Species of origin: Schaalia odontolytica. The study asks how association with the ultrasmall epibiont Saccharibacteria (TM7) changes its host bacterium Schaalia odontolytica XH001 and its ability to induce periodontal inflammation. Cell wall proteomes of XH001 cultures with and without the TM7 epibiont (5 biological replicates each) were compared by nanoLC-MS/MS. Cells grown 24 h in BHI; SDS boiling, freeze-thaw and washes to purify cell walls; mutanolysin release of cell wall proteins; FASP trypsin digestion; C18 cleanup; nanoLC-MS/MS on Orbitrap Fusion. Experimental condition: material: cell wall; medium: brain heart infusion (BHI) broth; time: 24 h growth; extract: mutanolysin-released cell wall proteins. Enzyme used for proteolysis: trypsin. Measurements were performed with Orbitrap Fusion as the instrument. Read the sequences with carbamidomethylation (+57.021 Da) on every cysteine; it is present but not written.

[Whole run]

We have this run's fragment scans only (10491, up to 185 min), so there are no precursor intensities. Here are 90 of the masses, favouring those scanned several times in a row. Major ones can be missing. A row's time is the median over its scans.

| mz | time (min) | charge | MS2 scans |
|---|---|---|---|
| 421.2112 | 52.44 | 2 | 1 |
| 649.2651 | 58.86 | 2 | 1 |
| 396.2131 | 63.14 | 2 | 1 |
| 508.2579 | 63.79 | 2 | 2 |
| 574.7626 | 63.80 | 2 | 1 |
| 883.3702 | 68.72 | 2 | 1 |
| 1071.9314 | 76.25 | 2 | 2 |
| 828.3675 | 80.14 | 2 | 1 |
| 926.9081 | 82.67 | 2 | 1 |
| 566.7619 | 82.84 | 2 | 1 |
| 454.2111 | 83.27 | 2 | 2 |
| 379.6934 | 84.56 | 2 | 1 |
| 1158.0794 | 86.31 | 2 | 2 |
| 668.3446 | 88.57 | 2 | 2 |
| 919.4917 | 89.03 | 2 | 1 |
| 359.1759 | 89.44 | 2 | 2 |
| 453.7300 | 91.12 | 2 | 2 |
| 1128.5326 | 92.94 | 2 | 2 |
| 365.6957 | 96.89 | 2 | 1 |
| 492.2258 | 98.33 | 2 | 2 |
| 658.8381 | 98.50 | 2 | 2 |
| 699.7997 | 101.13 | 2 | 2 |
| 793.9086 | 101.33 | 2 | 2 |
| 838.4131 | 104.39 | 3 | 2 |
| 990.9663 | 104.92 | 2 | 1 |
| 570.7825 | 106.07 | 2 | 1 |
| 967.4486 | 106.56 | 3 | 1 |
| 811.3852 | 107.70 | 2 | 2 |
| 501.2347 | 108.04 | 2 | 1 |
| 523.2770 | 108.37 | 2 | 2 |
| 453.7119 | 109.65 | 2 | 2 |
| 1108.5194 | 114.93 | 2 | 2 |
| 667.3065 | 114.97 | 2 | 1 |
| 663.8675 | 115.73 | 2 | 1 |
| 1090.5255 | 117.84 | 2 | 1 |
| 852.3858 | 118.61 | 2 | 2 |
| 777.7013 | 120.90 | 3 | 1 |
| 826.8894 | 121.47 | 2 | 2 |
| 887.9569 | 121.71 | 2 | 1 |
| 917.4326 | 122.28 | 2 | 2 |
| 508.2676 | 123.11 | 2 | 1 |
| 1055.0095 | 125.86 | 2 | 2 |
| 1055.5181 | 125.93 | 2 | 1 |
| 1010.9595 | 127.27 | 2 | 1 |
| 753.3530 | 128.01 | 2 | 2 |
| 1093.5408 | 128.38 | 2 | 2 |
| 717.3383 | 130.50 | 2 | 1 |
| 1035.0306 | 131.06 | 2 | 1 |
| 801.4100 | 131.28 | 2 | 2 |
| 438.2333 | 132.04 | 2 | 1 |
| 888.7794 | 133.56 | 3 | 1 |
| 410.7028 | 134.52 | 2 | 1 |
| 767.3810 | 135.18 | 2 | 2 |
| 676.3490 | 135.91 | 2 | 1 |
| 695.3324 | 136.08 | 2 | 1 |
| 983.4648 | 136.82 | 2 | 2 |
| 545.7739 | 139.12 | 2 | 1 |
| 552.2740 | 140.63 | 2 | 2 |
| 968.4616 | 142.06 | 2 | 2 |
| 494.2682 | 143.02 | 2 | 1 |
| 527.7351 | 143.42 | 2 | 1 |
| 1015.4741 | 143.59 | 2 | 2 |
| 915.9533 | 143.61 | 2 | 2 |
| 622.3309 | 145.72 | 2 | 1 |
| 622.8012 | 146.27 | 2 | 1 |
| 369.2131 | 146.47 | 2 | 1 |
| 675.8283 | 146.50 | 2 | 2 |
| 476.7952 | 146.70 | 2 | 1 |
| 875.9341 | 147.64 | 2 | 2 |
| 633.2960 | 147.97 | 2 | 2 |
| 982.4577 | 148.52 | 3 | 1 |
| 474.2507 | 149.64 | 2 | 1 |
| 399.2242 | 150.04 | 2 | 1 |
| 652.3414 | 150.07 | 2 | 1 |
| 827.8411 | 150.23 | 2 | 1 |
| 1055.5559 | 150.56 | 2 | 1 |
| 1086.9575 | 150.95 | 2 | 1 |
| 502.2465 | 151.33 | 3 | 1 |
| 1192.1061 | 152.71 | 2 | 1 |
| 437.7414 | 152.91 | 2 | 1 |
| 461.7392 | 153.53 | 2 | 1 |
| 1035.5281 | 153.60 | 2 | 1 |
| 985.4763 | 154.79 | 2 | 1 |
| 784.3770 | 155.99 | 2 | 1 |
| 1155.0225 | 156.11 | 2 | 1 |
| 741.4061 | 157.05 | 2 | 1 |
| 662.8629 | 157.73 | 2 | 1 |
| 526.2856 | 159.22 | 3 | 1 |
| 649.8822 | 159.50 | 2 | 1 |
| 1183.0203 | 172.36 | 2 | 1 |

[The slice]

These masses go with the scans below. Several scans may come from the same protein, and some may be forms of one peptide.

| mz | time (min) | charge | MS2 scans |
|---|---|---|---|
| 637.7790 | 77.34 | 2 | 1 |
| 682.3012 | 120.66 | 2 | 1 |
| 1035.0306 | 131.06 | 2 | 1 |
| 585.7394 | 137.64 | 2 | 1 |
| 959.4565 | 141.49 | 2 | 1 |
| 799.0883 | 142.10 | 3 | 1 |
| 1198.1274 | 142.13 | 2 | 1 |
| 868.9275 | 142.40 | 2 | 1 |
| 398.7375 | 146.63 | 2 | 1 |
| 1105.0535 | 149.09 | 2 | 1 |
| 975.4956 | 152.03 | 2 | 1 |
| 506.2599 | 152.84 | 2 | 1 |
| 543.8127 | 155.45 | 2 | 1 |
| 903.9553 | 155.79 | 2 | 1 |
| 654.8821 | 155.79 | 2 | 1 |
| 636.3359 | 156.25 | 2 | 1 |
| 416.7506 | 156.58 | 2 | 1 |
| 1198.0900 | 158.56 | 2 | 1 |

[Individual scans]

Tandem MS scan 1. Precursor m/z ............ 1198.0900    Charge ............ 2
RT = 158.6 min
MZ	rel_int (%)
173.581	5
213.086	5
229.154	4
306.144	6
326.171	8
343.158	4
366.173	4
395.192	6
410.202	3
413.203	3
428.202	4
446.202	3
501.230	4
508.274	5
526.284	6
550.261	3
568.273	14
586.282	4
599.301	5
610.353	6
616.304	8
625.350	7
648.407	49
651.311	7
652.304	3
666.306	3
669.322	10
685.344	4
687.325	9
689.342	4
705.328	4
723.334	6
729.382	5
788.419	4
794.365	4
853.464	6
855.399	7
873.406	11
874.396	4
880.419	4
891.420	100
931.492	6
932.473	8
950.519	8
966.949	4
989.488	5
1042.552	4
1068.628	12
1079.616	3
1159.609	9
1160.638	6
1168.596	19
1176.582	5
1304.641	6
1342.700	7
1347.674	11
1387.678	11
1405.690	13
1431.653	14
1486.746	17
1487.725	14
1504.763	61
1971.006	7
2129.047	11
Peaks accounted for: 306.144 -> y2 +TW | 666.306 -> y6 | 723.334 -> y7 +G | 794.365 -> y8 +A | 891.420 -> y9 +P | 213.086 -> b2 +PD | 326.171 -> b3 +I | 413.203 -> b4 +S | 526.284 -> b5 +L | 625.350 -> b6 +V | 853.464 -> b8 +ID | 1176.582 -> b11 +GHE | 1304.641 -> b12 +Q | 1405.690 -> b13 +T | 1504.763 -> b14 +V | 446.202 -> y4-H2O | 705.328 -> y7-H2O | 873.406 -> y9-H2O | 395.192 -> b4-H2O | 508.274 -> b5-H2O | 1387.678 -> b13-H2O | 1486.746 -> b14-H2O | 1487.725 -> b14-NH3
Match: PDISLVIDGHEQTVPAGTTGTTW
Est. probability: 99%
From: Threonine--tRNA ligase (thrS, A0A0V8RQW8)

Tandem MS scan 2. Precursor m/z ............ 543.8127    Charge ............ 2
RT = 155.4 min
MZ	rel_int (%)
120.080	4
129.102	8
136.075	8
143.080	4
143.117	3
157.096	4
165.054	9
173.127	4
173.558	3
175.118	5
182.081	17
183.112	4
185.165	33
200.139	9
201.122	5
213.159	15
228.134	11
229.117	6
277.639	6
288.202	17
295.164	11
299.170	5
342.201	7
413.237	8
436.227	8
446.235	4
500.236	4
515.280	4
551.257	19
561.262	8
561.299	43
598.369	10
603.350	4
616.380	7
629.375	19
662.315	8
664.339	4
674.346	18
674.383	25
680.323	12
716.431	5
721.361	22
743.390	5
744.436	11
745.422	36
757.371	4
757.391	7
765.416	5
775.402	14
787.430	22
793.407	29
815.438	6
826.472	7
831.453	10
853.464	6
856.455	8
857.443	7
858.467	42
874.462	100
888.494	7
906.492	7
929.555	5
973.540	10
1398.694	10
Peaks accounted for: 175.118 -> y1 +R | 288.202 -> y2 +L | 561.299 -> y5 +GTD | 674.383 -> y6 +I | 745.422 -> y7 +A | 874.462 -> y8 +E | 973.540 -> y9 +V | 213.159 -> b2 +LV | 342.201 -> b3 +E | 413.237 -> b4 +A | 856.455 -> y8-H2O | 857.443 -> y8-NH3 | 185.165 -> a2 | 201.122 -> internal VE-CO | 229.117 -> internal VE
Match: LVEAIGTDLR
Est. probability: 99%
From: Phosphoglucosamine mutase (glmM, A0A0V8RY04)

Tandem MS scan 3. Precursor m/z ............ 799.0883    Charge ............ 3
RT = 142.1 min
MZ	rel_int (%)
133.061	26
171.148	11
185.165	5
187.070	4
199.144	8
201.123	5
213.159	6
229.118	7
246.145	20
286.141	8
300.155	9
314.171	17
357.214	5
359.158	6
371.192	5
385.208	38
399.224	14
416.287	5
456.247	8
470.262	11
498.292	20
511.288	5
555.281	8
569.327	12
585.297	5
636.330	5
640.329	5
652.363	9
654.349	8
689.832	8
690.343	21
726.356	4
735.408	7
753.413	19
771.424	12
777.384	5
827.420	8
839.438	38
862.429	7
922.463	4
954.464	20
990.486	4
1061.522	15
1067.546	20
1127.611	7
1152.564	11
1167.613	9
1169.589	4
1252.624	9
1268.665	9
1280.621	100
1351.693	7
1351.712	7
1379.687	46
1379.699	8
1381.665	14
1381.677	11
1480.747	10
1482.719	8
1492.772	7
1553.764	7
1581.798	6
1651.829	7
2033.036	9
Peaks accounted for: 133.061 -> y1 +N | 246.145 -> y2 +I | 199.144 -> b2 +VV | 314.171 -> b3 +D | 385.208 -> b4 +A | 498.292 -> b5 +I | 569.327 -> b6 +A | 771.424 -> b8 +TT | 229.118 -> y2-NH3 | 456.247 -> y4-NH3 | 1351.693 -> y12-H2O | 652.363 -> b7-H2O | 753.413 -> b8-H2O | 2033.036 -> b20-H2O | 171.148 -> a2 | 357.214 -> a4 | 286.141 -> internal VDA | 300.155 -> internal DAI | 359.158 -> internal TEQ | 371.192 -> internal DAIA | 399.224 -> internal VDAI | 470.262 -> internal EQVI | 654.349 -> internal PVTEQV
Match: VVDAIATTPTGAQDRPVTEQVIN
Est. probability: 90%
From: Peptidyl-prolyl cis-trans isomerase (APY09_03105, A0A0V8RZD3)

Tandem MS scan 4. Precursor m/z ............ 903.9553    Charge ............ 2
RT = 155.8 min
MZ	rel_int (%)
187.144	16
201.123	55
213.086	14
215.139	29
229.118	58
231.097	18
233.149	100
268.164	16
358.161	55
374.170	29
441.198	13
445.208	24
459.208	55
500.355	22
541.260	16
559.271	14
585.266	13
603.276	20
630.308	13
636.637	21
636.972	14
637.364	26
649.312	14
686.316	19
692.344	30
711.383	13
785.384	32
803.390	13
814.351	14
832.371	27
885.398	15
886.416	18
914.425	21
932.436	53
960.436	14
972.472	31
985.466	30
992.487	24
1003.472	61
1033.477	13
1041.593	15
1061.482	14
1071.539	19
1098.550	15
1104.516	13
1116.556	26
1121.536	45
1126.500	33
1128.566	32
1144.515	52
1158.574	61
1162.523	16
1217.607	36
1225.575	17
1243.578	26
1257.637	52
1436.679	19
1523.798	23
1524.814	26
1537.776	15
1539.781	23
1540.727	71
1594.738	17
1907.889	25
Peaks accounted for: 233.149 -> y2 +TL | 229.118 -> b2 +DL | 358.161 -> b3 +E | 459.208 -> b4 +T | 832.371 -> b7 +PFE | 960.436 -> b9 +AG | 1061.482 -> b10 +T | 1162.523 -> b11 +T | 215.139 -> y2-H2O | 441.198 -> b4-H2O | 885.398 -> b8-H2O | 1144.515 -> b11-H2O | 1243.578 -> b12-H2O | 201.123 -> a2 | 932.436 -> a9 | 1033.477 -> a10 | 374.170 -> internal PFE | 445.208 -> internal PFEA | 603.276 -> internal PFEAGT
Match: DLETPFEAGTTVEAITL
Est. probability: 99%
From: Threonine--tRNA ligase (thrS, A0A0V8RQW8)

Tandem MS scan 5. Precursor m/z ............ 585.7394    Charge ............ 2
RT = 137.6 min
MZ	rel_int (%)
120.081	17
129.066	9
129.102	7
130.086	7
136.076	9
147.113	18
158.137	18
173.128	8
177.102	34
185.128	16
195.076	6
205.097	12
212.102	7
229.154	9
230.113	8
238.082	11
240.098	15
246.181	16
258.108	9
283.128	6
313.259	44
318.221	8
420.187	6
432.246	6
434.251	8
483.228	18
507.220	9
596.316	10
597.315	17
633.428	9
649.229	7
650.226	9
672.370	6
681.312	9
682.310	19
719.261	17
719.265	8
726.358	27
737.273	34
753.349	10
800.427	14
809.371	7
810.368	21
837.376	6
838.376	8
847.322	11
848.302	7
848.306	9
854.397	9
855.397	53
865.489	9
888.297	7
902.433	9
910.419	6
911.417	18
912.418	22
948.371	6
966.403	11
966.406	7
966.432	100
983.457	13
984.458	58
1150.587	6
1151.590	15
Peaks accounted for: 283.128 -> y2 +TY | 420.187 -> y3 +H | 507.220 -> y4 +S | 737.273 -> y6 +DD | 205.097 -> b2 +GF | 719.265 -> y6-H2O | 847.322 -> y7-H2O | 848.306 -> y7-NH3 | 948.371 -> y8-H2O | 177.102 -> a2 | 120.081 -> imm. F | 136.076 -> imm. Y
Match: GFTQDDSHTY
Est. probability: 90%
From: Threonine--tRNA ligase (thrS, A0A0V8RQW8)

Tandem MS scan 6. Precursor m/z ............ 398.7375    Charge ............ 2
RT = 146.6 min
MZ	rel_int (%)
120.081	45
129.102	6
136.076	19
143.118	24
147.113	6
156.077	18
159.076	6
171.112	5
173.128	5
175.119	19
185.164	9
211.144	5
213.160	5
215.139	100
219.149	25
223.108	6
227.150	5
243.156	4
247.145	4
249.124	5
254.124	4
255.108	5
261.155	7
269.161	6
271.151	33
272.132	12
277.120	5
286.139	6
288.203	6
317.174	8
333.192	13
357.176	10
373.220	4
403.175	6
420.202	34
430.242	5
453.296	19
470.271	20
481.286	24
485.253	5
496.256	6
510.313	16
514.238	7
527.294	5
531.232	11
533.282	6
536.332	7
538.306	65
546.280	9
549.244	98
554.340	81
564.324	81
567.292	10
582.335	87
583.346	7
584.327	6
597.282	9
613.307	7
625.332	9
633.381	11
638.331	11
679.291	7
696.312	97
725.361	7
Peaks accounted for: -
Match: none found

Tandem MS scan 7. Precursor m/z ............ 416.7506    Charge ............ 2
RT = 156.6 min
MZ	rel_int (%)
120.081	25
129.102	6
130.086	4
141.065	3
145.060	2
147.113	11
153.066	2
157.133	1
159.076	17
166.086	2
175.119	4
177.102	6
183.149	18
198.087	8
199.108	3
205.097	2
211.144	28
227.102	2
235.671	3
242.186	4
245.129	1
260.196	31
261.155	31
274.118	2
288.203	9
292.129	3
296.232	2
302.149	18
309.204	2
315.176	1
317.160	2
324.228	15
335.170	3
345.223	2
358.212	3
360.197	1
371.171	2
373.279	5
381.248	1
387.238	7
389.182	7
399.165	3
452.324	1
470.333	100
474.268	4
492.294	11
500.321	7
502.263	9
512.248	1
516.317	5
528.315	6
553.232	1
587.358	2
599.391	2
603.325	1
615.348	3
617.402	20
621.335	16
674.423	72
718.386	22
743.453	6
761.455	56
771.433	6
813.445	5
Peaks accounted for: 147.113 -> y1 +K | 260.196 -> y2 +I | 373.279 -> y3 +I | 470.333 -> y4 +P | 235.671 -> y4^2+ | 617.402 -> y5 +F | 309.204 -> y5^2+ | 674.423 -> y6 +G | 761.455 -> y7 +S | 159.076 -> b2 +AS | 129.102 -> y1-H2O | 130.086 -> y1-NH3 | 242.186 -> y2-H2O | 452.324 -> y4-H2O | 141.065 -> b2-H2O | 198.087 -> b3-H2O | 145.060 -> internal SG | 177.102 -> internal GF-CO | 183.149 -> internal PI-CO | 205.097 -> internal GF | 211.144 -> internal PI | 245.129 -> internal FP | 274.118 -> internal SGF-H2O | 292.129 -> internal SGF | 302.149 -> internal GFP | 324.228 -> internal PII | 358.212 -> internal FPI | 389.182 -> internal SGFP | 120.081 -> imm. F
Match: ASGFPIIK
Est. probability: 99%
From: Succinate dehydrogenase (APY09_00775, A0A0V8RY08)

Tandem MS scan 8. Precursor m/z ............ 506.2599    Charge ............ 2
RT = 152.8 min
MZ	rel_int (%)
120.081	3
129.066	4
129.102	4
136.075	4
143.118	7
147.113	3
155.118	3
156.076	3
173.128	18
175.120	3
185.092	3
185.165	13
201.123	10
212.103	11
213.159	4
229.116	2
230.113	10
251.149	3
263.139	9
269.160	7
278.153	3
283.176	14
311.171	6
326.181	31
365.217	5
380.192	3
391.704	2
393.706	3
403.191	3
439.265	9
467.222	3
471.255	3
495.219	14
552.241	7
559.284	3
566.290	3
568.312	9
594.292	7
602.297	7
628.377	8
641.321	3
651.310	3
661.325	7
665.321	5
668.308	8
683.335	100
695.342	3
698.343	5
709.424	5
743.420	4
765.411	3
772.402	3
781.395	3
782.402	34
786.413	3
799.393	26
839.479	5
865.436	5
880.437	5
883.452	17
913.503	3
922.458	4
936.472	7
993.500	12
Peaks accounted for: 326.181 -> y3 +HGL | 439.265 -> y4 +I | 568.312 -> y5 +E | 683.335 -> y6 +D | 782.402 -> y7 +V | 391.704 -> y7^2+ | 883.452 -> y8 +T | 129.066 -> b2 +GA | 230.113 -> b3 +T | 665.321 -> y6-H2O | 865.436 -> y8-H2O | 936.472 -> y9-H2O | 212.103 -> b3-H2O | 311.171 -> b4-H2O | 403.191 -> b8-H2O^2+ | 173.128 -> internal TV-CO | 201.123 -> internal TV | 251.149 -> internal IH | 380.192 -> internal EIH | 495.219 -> internal DEIH
Match: GATVDEIHGL
Est. probability: 95%
From: Anthranilate phosphoribosyltransferase (trpD, A0A0V8RT99)

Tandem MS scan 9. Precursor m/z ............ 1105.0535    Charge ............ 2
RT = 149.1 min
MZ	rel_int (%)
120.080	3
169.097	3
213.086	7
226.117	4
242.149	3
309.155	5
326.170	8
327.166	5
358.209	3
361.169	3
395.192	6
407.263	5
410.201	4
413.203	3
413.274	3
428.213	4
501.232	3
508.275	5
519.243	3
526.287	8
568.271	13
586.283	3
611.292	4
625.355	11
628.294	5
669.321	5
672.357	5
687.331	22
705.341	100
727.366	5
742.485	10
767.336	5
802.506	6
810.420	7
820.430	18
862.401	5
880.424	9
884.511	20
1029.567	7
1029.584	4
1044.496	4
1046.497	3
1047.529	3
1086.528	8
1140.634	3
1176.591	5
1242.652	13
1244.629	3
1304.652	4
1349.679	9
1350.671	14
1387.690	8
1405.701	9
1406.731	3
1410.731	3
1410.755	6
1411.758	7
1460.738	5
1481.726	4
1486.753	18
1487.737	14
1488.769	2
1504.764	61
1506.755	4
Compared with scan 1, this peptide measures about 186.07 Da lighter. The peaks in common include scan 1's b3, b4, b5, b6, b11, b12, b13 and b14. Shifted by that mass: scan 1's y9 to 705.341 (y8 here).
Peaks accounted for: 705.341 -> y8 | 213.086 -> b2 +PD | 326.170 -> b3 +I | 413.203 -> b4 +S | 526.287 -> b5 +L | 625.355 -> b6 +V | 1176.591 -> b11 | 1304.652 -> b12 +Q | 1405.701 -> b13 +T | 1504.764 -> b14 +V | 361.169 -> y4-H2O | 519.243 -> y6-H2O | 687.331 -> y8-H2O | 395.192 -> b4-H2O | 508.275 -> b5-H2O | 1387.690 -> b13-H2O | 1486.753 -> b14-H2O | 1487.737 -> b14-NH3 | 169.097 -> internal PA | 226.117 -> internal PAG | 327.166 -> internal PAGT | 413.274 -> internal ISLV | 428.213 -> internal PAGTT
Match: PDISLVIDGHEQTVPAGTTGTT
Est. probability: 90%
From: Threonine--tRNA ligase (thrS, A0A0V8RQW8)

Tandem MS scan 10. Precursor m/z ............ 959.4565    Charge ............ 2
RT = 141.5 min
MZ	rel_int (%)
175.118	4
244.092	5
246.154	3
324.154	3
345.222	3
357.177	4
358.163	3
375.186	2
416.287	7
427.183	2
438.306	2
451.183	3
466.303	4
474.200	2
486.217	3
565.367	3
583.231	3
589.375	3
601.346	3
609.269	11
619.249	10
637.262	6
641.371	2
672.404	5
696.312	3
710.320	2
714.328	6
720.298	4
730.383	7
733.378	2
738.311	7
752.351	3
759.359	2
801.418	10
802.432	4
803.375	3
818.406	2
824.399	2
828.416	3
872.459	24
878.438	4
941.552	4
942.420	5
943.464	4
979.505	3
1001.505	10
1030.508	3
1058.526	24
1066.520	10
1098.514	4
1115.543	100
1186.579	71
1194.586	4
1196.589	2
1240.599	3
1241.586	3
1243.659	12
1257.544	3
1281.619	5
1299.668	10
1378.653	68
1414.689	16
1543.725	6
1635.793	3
Peaks accounted for: 175.118 -> y1 +R | 246.154 -> y2 +A | 345.222 -> y3 +V | 601.346 -> y6 +NAA | 730.383 -> y7 +E | 801.418 -> y8 +A | 872.459 -> y9 +A | 1001.505 -> y10 +E | 1058.526 -> y11 +G | 1115.543 -> y12 +G | 1186.579 -> y13 +A | 1299.668 -> y14 +L | 1414.689 -> y15 +D | 1543.725 -> y16 +E | 375.186 -> b4 | 619.249 -> b6 +ED | 803.375 -> b8 +LA | 1098.514 -> y12-NH3 | 244.092 -> b3-H2O | 357.177 -> b4-H2O | 486.217 -> b5-H2O | 714.328 -> b7-H2O | 358.163 -> internal IED
Match: SSSIEDLAGGEAAENAAVAR
Est. probability: 90%
From: Anthranilate phosphoribosyltransferase (trpD, A0A0V8RT99)

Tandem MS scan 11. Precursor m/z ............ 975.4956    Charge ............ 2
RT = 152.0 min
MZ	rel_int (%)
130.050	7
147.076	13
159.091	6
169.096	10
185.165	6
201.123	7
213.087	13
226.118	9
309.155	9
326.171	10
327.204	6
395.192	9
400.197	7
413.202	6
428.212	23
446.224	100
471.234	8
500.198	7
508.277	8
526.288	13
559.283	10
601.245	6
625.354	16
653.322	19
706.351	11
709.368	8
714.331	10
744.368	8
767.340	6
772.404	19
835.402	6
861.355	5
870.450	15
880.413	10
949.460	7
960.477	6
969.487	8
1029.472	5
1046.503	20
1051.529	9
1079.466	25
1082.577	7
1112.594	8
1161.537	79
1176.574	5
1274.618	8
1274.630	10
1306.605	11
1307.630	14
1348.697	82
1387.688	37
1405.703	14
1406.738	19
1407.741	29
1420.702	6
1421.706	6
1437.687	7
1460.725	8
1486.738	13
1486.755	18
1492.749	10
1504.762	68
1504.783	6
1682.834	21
Relative to scan 9, the neutral mass is about 259.12 Da lighter. Recurring here: that scan's b2, b3, b4, b5, b6, b13 and b14. Shifted by that mass: that scan's y8 to 446.224 (y5 here).
Peaks accounted for: 446.224 -> y5 | 213.087 -> b2 +PD | 326.171 -> b3 +I | 413.202 -> b4 +S | 526.288 -> b5 +L | 625.354 -> b6 +V | 1405.703 -> b13 | 1504.762 -> b14 +V | 428.212 -> y5-H2O | 1307.630 -> y13-H2O | 395.192 -> b4-H2O | 508.277 -> b5-H2O | 1387.688 -> b13-H2O | 1486.755 -> b14-H2O | 744.368 -> b14-NH3^2+ | 226.118 -> internal PAG
Match: PDISLVIDGHEQTVPAGTT
Est. probability: 90%
From: Threonine--tRNA ligase (thrS, A0A0V8RQW8)

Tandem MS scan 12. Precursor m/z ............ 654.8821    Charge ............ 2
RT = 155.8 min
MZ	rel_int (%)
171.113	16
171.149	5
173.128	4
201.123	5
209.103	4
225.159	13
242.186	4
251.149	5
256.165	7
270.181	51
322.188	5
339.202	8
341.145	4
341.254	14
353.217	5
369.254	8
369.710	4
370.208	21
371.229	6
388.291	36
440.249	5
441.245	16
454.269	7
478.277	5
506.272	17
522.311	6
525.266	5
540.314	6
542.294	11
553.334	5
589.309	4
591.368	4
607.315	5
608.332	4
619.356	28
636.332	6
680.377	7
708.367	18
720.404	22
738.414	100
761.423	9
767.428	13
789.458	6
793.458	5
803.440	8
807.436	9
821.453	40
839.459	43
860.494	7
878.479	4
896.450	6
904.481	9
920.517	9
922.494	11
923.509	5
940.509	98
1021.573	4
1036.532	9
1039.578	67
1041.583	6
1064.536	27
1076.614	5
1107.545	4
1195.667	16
Peaks accounted for: 370.208 -> y3 +HLT | 441.245 -> y4 +A | 540.314 -> y5 +V | 738.414 -> y7 +PT | 369.710 -> y7^2+ | 839.459 -> y8 +T | 940.509 -> y9 +T | 1039.578 -> y10 +V | 1195.667 -> y12 +GV | 171.113 -> b2 +IG | 270.181 -> b3 +V | 369.254 -> b4 +V | 1076.614 -> b11 | 720.404 -> y7-H2O | 821.453 -> y8-H2O | 922.494 -> y9-H2O | 1021.573 -> y10-H2O | 553.334 -> b6-H2O | 242.186 -> a3 | 341.254 -> a4 | 173.128 -> internal VT-CO | 201.123 -> internal VT | 209.103 -> internal AH | 251.149 -> internal HL | 256.165 -> internal GVV | 322.188 -> internal AHL | 506.272 -> internal PTVAH | 619.356 -> internal PTVAHL
Match: IGVVTTPTVAHLT
Est. probability: 99%
From: Phosphoglucosamine mutase (glmM, A0A0V8RY04)

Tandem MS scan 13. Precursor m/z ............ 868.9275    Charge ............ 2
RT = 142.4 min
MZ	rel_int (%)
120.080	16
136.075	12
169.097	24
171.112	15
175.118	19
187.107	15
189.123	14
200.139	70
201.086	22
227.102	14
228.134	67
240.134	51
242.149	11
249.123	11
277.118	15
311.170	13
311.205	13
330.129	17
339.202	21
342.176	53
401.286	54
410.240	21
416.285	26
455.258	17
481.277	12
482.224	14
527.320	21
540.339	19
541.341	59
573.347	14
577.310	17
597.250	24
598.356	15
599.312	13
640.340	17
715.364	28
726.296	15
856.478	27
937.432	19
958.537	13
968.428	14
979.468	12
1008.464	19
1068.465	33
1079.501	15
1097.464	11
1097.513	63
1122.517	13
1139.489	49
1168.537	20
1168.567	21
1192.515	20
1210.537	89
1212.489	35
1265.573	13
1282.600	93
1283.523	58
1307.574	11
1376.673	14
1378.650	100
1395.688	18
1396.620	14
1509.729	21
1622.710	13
Peaks accounted for: 715.364 -> y7 | 1097.513 -> y11 | 1168.567 -> y12 +A | 1282.600 -> y13 +N | 1395.688 -> y14 +L | 1509.729 -> y15 +N | 228.134 -> b2 +NI | 342.176 -> b3 +N | 455.258 -> b4 +L | 640.340 -> b6 +NA | 1079.501 -> y11-H2O | 1265.573 -> y13-NH3 | 1378.650 -> y14-NH3 | 200.139 -> a2
Match: NINLNAGSTHPESLQAA
Est. probability: 75%
Next best: something else (25%)
From: Phosphoglucosamine mutase (glmM, A0A0V8RY04), if the peptide is right

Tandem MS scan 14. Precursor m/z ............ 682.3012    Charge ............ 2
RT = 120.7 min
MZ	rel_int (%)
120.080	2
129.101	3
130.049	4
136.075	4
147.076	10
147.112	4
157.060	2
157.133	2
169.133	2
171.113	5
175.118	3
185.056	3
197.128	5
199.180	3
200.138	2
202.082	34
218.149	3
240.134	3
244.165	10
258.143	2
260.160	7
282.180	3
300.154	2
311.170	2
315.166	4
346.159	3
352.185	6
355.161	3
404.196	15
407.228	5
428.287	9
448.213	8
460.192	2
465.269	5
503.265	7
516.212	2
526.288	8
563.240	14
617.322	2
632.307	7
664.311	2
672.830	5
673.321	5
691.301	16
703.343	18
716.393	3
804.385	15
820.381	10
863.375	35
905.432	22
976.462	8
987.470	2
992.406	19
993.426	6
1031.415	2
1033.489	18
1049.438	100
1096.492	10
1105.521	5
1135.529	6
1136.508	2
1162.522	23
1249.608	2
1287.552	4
Peaks accounted for: 147.112 -> y1 +K | 244.165 -> y2 +P | 404.196 -> y3 +C | 503.265 -> y4 +V | 632.307 -> y5 +E | 703.343 -> y6 +A | 863.375 -> y7 +C | 1049.438 -> y9 +GE | 1162.522 -> y10 +I | 202.082 -> b2 +SN | 315.166 -> b3 +I | 129.101 -> y1-H2O | 516.212 -> y9-H2O^2+ | 185.056 -> b2-NH3 | 355.161 -> b4-NH3 | 171.113 -> internal IG | 300.154 -> internal IGE
Match: SNIGECAEVCPK
Est. probability: 99%
From: Succinate dehydrogenase (APY09_00775, A0A0V8RY08)

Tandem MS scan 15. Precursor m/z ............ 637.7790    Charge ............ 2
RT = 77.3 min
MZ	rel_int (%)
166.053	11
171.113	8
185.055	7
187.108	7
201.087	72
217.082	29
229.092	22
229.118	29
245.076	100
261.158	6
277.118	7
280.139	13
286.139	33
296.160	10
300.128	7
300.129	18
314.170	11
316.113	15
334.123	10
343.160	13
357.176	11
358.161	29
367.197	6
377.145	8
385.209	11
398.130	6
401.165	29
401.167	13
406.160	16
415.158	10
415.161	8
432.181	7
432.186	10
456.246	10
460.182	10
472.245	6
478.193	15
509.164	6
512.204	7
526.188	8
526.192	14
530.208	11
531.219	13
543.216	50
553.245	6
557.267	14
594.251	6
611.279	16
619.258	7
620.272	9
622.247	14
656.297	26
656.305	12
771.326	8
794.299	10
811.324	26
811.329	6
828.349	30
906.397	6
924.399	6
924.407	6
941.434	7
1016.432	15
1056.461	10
Peaks accounted for: 334.123 -> y3 +DEA | 619.258 -> y6 +DGL | 229.092 -> b2 +NN | 300.129 -> b3 +A | 415.158 -> b4 +D | 543.216 -> b5 +Q | 656.297 -> b6 +I | 771.326 -> b7 +D | 828.349 -> b8 +G | 941.434 -> b9 +L | 1056.461 -> b10 +D | 201.087 -> y2-H2O | 316.113 -> y3-H2O | 398.130 -> b4-NH3 | 526.188 -> b5-NH3 | 811.324 -> b8-NH3 | 924.407 -> b9-NH3 | 286.139 -> internal IDG | 357.176 -> internal DQI | 358.161 -> internal LDE | 401.167 -> internal DGLD
Match: NNADQIDGLDEA
Est. probability: 99%
From: Threonine--tRNA ligase (thrS, A0A0V8RQW8)

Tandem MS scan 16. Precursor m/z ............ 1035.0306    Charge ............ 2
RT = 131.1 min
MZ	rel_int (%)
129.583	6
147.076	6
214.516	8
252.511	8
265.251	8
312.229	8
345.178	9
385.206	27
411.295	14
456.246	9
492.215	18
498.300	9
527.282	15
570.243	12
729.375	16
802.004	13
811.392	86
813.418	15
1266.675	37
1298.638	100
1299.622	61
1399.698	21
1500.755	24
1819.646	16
Peaks accounted for: 147.076 -> y1 +Q | 729.375 -> y6 | 1298.638 -> y12 | 1399.698 -> y13 +T | 1500.755 -> y14 +T | 385.206 -> b4 | 498.300 -> b5 +I
Match: VVDAIATTPTGAQDRPVTEQ
Est. probability: 90%
From: Peptidyl-prolyl cis-trans isomerase (APY09_03105, A0A0V8RZD3)

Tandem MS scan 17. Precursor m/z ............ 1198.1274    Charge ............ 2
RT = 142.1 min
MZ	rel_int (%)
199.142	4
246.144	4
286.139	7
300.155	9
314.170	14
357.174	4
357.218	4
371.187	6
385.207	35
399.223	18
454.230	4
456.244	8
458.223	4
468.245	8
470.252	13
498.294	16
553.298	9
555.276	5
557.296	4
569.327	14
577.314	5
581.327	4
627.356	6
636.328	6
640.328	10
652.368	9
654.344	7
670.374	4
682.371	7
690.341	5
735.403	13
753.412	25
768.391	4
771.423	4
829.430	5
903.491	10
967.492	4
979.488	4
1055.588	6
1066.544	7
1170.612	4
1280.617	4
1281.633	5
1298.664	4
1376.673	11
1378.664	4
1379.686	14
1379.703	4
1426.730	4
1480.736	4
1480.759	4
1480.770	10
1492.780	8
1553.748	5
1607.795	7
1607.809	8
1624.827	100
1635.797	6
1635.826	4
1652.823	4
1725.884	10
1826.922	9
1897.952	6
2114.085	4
Same neutral mass as scan 3, in a different charge state and at about the same time. The peaks in common include scan 3's b2, b3, b4, b5, b6, b8 and y2.
Peaks accounted for: 246.144 -> y2 +IN | 1055.588 -> y9 | 1170.612 -> y10 +D | 1298.664 -> y11 +Q | 1426.730 -> y13 +GA | 1624.827 -> y15 +PT | 1725.884 -> y16 +T | 1826.922 -> y17 +T | 1897.952 -> y18 +A | 199.142 -> b2 +VV | 314.170 -> b3 +D | 385.207 -> b4 +A | 498.294 -> b5 +I | 569.327 -> b6 +A | 670.374 -> b7 +T | 771.423 -> b8 +T | 456.244 -> y4-NH3 | 1281.633 -> y11-NH3 | 1607.809 -> y15-NH3 | 652.368 -> b7-H2O | 753.412 -> b8-H2O | 1066.544 -> b21-H2O^2+ | 286.139 -> internal VDA | 300.155 -> internal DAI | 357.174 -> internal EQV | 399.223 -> internal VDAI | 458.223 -> internal VTEQ | 555.276 -> internal PVTEQ | 654.344 -> internal PVTEQV
Match: VVDAIATTPTGAQDRPVTEQVIN
Est. probability: 99%
From: Peptidyl-prolyl cis-trans isomerase (APY09_03105, A0A0V8RZD3)

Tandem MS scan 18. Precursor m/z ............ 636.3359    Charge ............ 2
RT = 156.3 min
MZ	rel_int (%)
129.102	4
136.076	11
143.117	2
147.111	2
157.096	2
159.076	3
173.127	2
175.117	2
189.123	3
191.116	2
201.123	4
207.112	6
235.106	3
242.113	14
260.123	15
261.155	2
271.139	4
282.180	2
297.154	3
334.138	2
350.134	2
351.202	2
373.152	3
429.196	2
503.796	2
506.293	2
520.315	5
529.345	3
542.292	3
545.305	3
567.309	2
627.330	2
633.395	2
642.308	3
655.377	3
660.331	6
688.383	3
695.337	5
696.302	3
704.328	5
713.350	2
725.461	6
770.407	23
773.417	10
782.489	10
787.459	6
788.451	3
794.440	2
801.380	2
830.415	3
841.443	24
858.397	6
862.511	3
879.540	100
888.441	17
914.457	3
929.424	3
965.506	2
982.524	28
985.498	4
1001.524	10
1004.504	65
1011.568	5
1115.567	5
Peaks accounted for: 175.117 -> y1 +R | 545.305 -> y5 | 660.331 -> y6 +D | 773.417 -> y7 +L | 888.441 -> y8 +D | 1001.524 -> y9 +L | 1115.567 -> y10 +N | 157.096 -> b2 +GV | 271.139 -> b3 +N | 129.102 -> a2 | 627.330 -> p-H2O^2+
Match: GVNLDLDADALR
Est. probability: 90%
From: Anthranilate phosphoribosyltransferase (trpD, A0A0V8RT99)

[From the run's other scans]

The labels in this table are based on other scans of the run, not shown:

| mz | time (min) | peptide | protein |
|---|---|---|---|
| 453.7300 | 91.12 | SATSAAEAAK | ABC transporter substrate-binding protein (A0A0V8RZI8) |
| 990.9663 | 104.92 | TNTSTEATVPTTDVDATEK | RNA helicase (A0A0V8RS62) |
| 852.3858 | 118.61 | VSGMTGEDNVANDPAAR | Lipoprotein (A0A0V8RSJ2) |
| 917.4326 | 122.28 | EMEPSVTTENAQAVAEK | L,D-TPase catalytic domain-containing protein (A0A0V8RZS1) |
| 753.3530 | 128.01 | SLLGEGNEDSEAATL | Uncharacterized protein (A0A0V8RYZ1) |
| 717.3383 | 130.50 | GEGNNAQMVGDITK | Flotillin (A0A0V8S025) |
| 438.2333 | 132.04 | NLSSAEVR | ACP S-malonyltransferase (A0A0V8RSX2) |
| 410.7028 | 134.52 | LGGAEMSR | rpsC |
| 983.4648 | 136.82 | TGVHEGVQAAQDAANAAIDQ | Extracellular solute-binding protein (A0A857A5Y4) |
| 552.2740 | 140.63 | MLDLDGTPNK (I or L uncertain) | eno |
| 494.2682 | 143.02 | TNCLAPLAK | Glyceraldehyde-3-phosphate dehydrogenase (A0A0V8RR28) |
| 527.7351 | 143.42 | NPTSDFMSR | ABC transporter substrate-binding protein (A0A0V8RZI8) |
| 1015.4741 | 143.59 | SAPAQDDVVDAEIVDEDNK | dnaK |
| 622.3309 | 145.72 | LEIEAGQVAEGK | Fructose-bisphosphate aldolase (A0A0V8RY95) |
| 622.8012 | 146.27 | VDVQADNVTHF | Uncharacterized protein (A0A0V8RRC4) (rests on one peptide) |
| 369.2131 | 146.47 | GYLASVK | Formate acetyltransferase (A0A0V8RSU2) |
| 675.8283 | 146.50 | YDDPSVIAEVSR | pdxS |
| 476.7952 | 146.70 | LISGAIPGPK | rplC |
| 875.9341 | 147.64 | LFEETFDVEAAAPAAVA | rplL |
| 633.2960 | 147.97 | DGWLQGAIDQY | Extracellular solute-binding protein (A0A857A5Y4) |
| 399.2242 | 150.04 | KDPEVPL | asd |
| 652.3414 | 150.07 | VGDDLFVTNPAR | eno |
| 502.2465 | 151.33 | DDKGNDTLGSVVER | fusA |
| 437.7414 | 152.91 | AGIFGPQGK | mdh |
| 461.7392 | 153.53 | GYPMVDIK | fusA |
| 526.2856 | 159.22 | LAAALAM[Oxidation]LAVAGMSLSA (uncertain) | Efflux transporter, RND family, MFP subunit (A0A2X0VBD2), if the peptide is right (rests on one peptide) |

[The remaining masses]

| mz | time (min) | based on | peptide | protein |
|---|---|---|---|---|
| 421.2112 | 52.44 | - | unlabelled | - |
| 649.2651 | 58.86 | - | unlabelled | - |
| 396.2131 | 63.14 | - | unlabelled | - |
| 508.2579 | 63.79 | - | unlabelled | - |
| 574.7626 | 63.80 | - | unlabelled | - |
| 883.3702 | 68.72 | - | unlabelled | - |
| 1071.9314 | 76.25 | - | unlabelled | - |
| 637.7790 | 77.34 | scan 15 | NNADQIDGLDEA | thrS |
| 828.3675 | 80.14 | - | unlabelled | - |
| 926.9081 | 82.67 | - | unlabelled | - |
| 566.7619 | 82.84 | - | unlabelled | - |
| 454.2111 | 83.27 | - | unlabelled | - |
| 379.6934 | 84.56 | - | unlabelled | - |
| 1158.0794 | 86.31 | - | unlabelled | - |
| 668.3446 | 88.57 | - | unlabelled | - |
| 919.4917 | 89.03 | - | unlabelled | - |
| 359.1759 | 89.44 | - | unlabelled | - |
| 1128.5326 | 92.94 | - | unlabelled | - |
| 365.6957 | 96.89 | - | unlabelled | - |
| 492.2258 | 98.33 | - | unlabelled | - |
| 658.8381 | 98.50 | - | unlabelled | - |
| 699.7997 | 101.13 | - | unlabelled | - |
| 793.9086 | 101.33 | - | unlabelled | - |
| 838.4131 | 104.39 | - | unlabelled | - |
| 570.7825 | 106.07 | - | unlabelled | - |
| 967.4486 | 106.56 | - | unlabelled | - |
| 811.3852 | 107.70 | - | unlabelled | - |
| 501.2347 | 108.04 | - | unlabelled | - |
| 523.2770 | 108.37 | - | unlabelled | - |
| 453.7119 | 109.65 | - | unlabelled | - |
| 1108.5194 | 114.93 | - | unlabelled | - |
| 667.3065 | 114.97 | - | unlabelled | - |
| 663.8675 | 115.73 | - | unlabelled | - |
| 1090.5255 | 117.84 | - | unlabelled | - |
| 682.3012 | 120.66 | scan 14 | SNIGECAEVCPK | Succinate dehydrogenase (A0A0V8RY08) |
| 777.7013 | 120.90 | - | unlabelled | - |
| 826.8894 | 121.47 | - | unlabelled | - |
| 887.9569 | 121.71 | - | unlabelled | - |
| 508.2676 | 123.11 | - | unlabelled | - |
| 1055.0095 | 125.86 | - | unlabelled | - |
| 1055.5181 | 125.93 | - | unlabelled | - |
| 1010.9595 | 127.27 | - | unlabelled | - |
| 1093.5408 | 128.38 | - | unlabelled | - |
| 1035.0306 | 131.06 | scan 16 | VVDAIATTPTGAQDRPVTEQ | Peptidyl-prolyl cis-trans isomerase (A0A0V8RZD3) |
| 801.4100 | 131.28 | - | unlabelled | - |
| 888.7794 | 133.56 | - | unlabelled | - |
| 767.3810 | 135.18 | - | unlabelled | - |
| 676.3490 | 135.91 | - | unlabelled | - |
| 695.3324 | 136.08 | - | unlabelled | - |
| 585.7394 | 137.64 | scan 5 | GFTQDDSHTY | thrS |
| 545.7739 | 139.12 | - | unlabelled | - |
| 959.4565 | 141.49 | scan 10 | SSSIEDLAGGEAAENAAVAR | trpD |
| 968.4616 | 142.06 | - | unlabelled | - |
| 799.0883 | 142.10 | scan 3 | VVDAIATTPTGAQDRPVTEQVIN | Peptidyl-prolyl cis-trans isomerase (A0A0V8RZD3) |
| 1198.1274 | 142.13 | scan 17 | VVDAIATTPTGAQDRPVTEQVIN | Peptidyl-prolyl cis-trans isomerase (A0A0V8RZD3) |
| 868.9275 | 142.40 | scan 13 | NINLNAGSTHPESLQAA (uncertain) | glmM, if the peptide is right |
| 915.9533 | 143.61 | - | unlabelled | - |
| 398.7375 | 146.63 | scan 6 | unlabelled | - |
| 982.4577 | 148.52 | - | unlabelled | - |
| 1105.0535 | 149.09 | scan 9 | PDISLVIDGHEQTVPAGTTGTT | thrS |
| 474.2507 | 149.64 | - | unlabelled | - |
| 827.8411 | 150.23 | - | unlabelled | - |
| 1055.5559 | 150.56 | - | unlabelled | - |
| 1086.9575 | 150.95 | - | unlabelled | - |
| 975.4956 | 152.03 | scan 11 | PDISLVIDGHEQTVPAGTT | thrS |
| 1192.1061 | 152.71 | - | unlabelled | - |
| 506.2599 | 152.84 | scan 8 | GATVDEIHGL | trpD |
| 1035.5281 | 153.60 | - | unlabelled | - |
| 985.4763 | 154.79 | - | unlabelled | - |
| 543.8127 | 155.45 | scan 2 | LVEAIGTDLR | glmM |
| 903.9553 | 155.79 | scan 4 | DLETPFEAGTTVEAITL | thrS |
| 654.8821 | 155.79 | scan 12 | IGVVTTPTVAHLT | glmM |
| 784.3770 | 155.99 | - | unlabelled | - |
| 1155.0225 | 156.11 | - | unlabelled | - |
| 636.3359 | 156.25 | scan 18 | GVNLDLDADALR | trpD |
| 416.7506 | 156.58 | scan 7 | ASGFPIIK | Succinate dehydrogenase (A0A0V8RY08) |
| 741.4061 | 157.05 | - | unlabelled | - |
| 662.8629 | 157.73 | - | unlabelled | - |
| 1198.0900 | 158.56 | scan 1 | PDISLVIDGHEQTVPAGTTGTTW | thrS |
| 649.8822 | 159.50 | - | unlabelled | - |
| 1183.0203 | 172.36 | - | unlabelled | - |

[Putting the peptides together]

- Scans 1, 4, 5, 9, 11 and 15: 6 peptides of Threonine--tRNA ligase (thrS, A0A0V8RQW8). These scans cover residues 2-24, 42-58, 402-411 and 666-677 of its 677 residues.
- Scans 2 and 12: 2 peptides of Phosphoglucosamine mutase (glmM, A0A0V8RY04). These scans cover residues 78-90 and 166-175 of its 450 residues. Scan 13 may belong here too.
- Scans 3, 16 and 17: 2 peptides of Peptidyl-prolyl cis-trans isomerase (APY09_03105, A0A0V8RZD3). These scans cover residues 145-167 of its 173 residues.
- Scans 7 and 14: 2 peptides of Succinate dehydrogenase (APY09_00775, A0A0V8RY08). These scans cover residues 103-110 and 214-225 of its 247 residues.
- Scans 8, 10 and 18: 3 peptides of Anthranilate phosphoribosyltransferase (trpD, A0A0V8RT99). These scans cover residues 52-61, 131-142 and 261-280 of its 351 residues.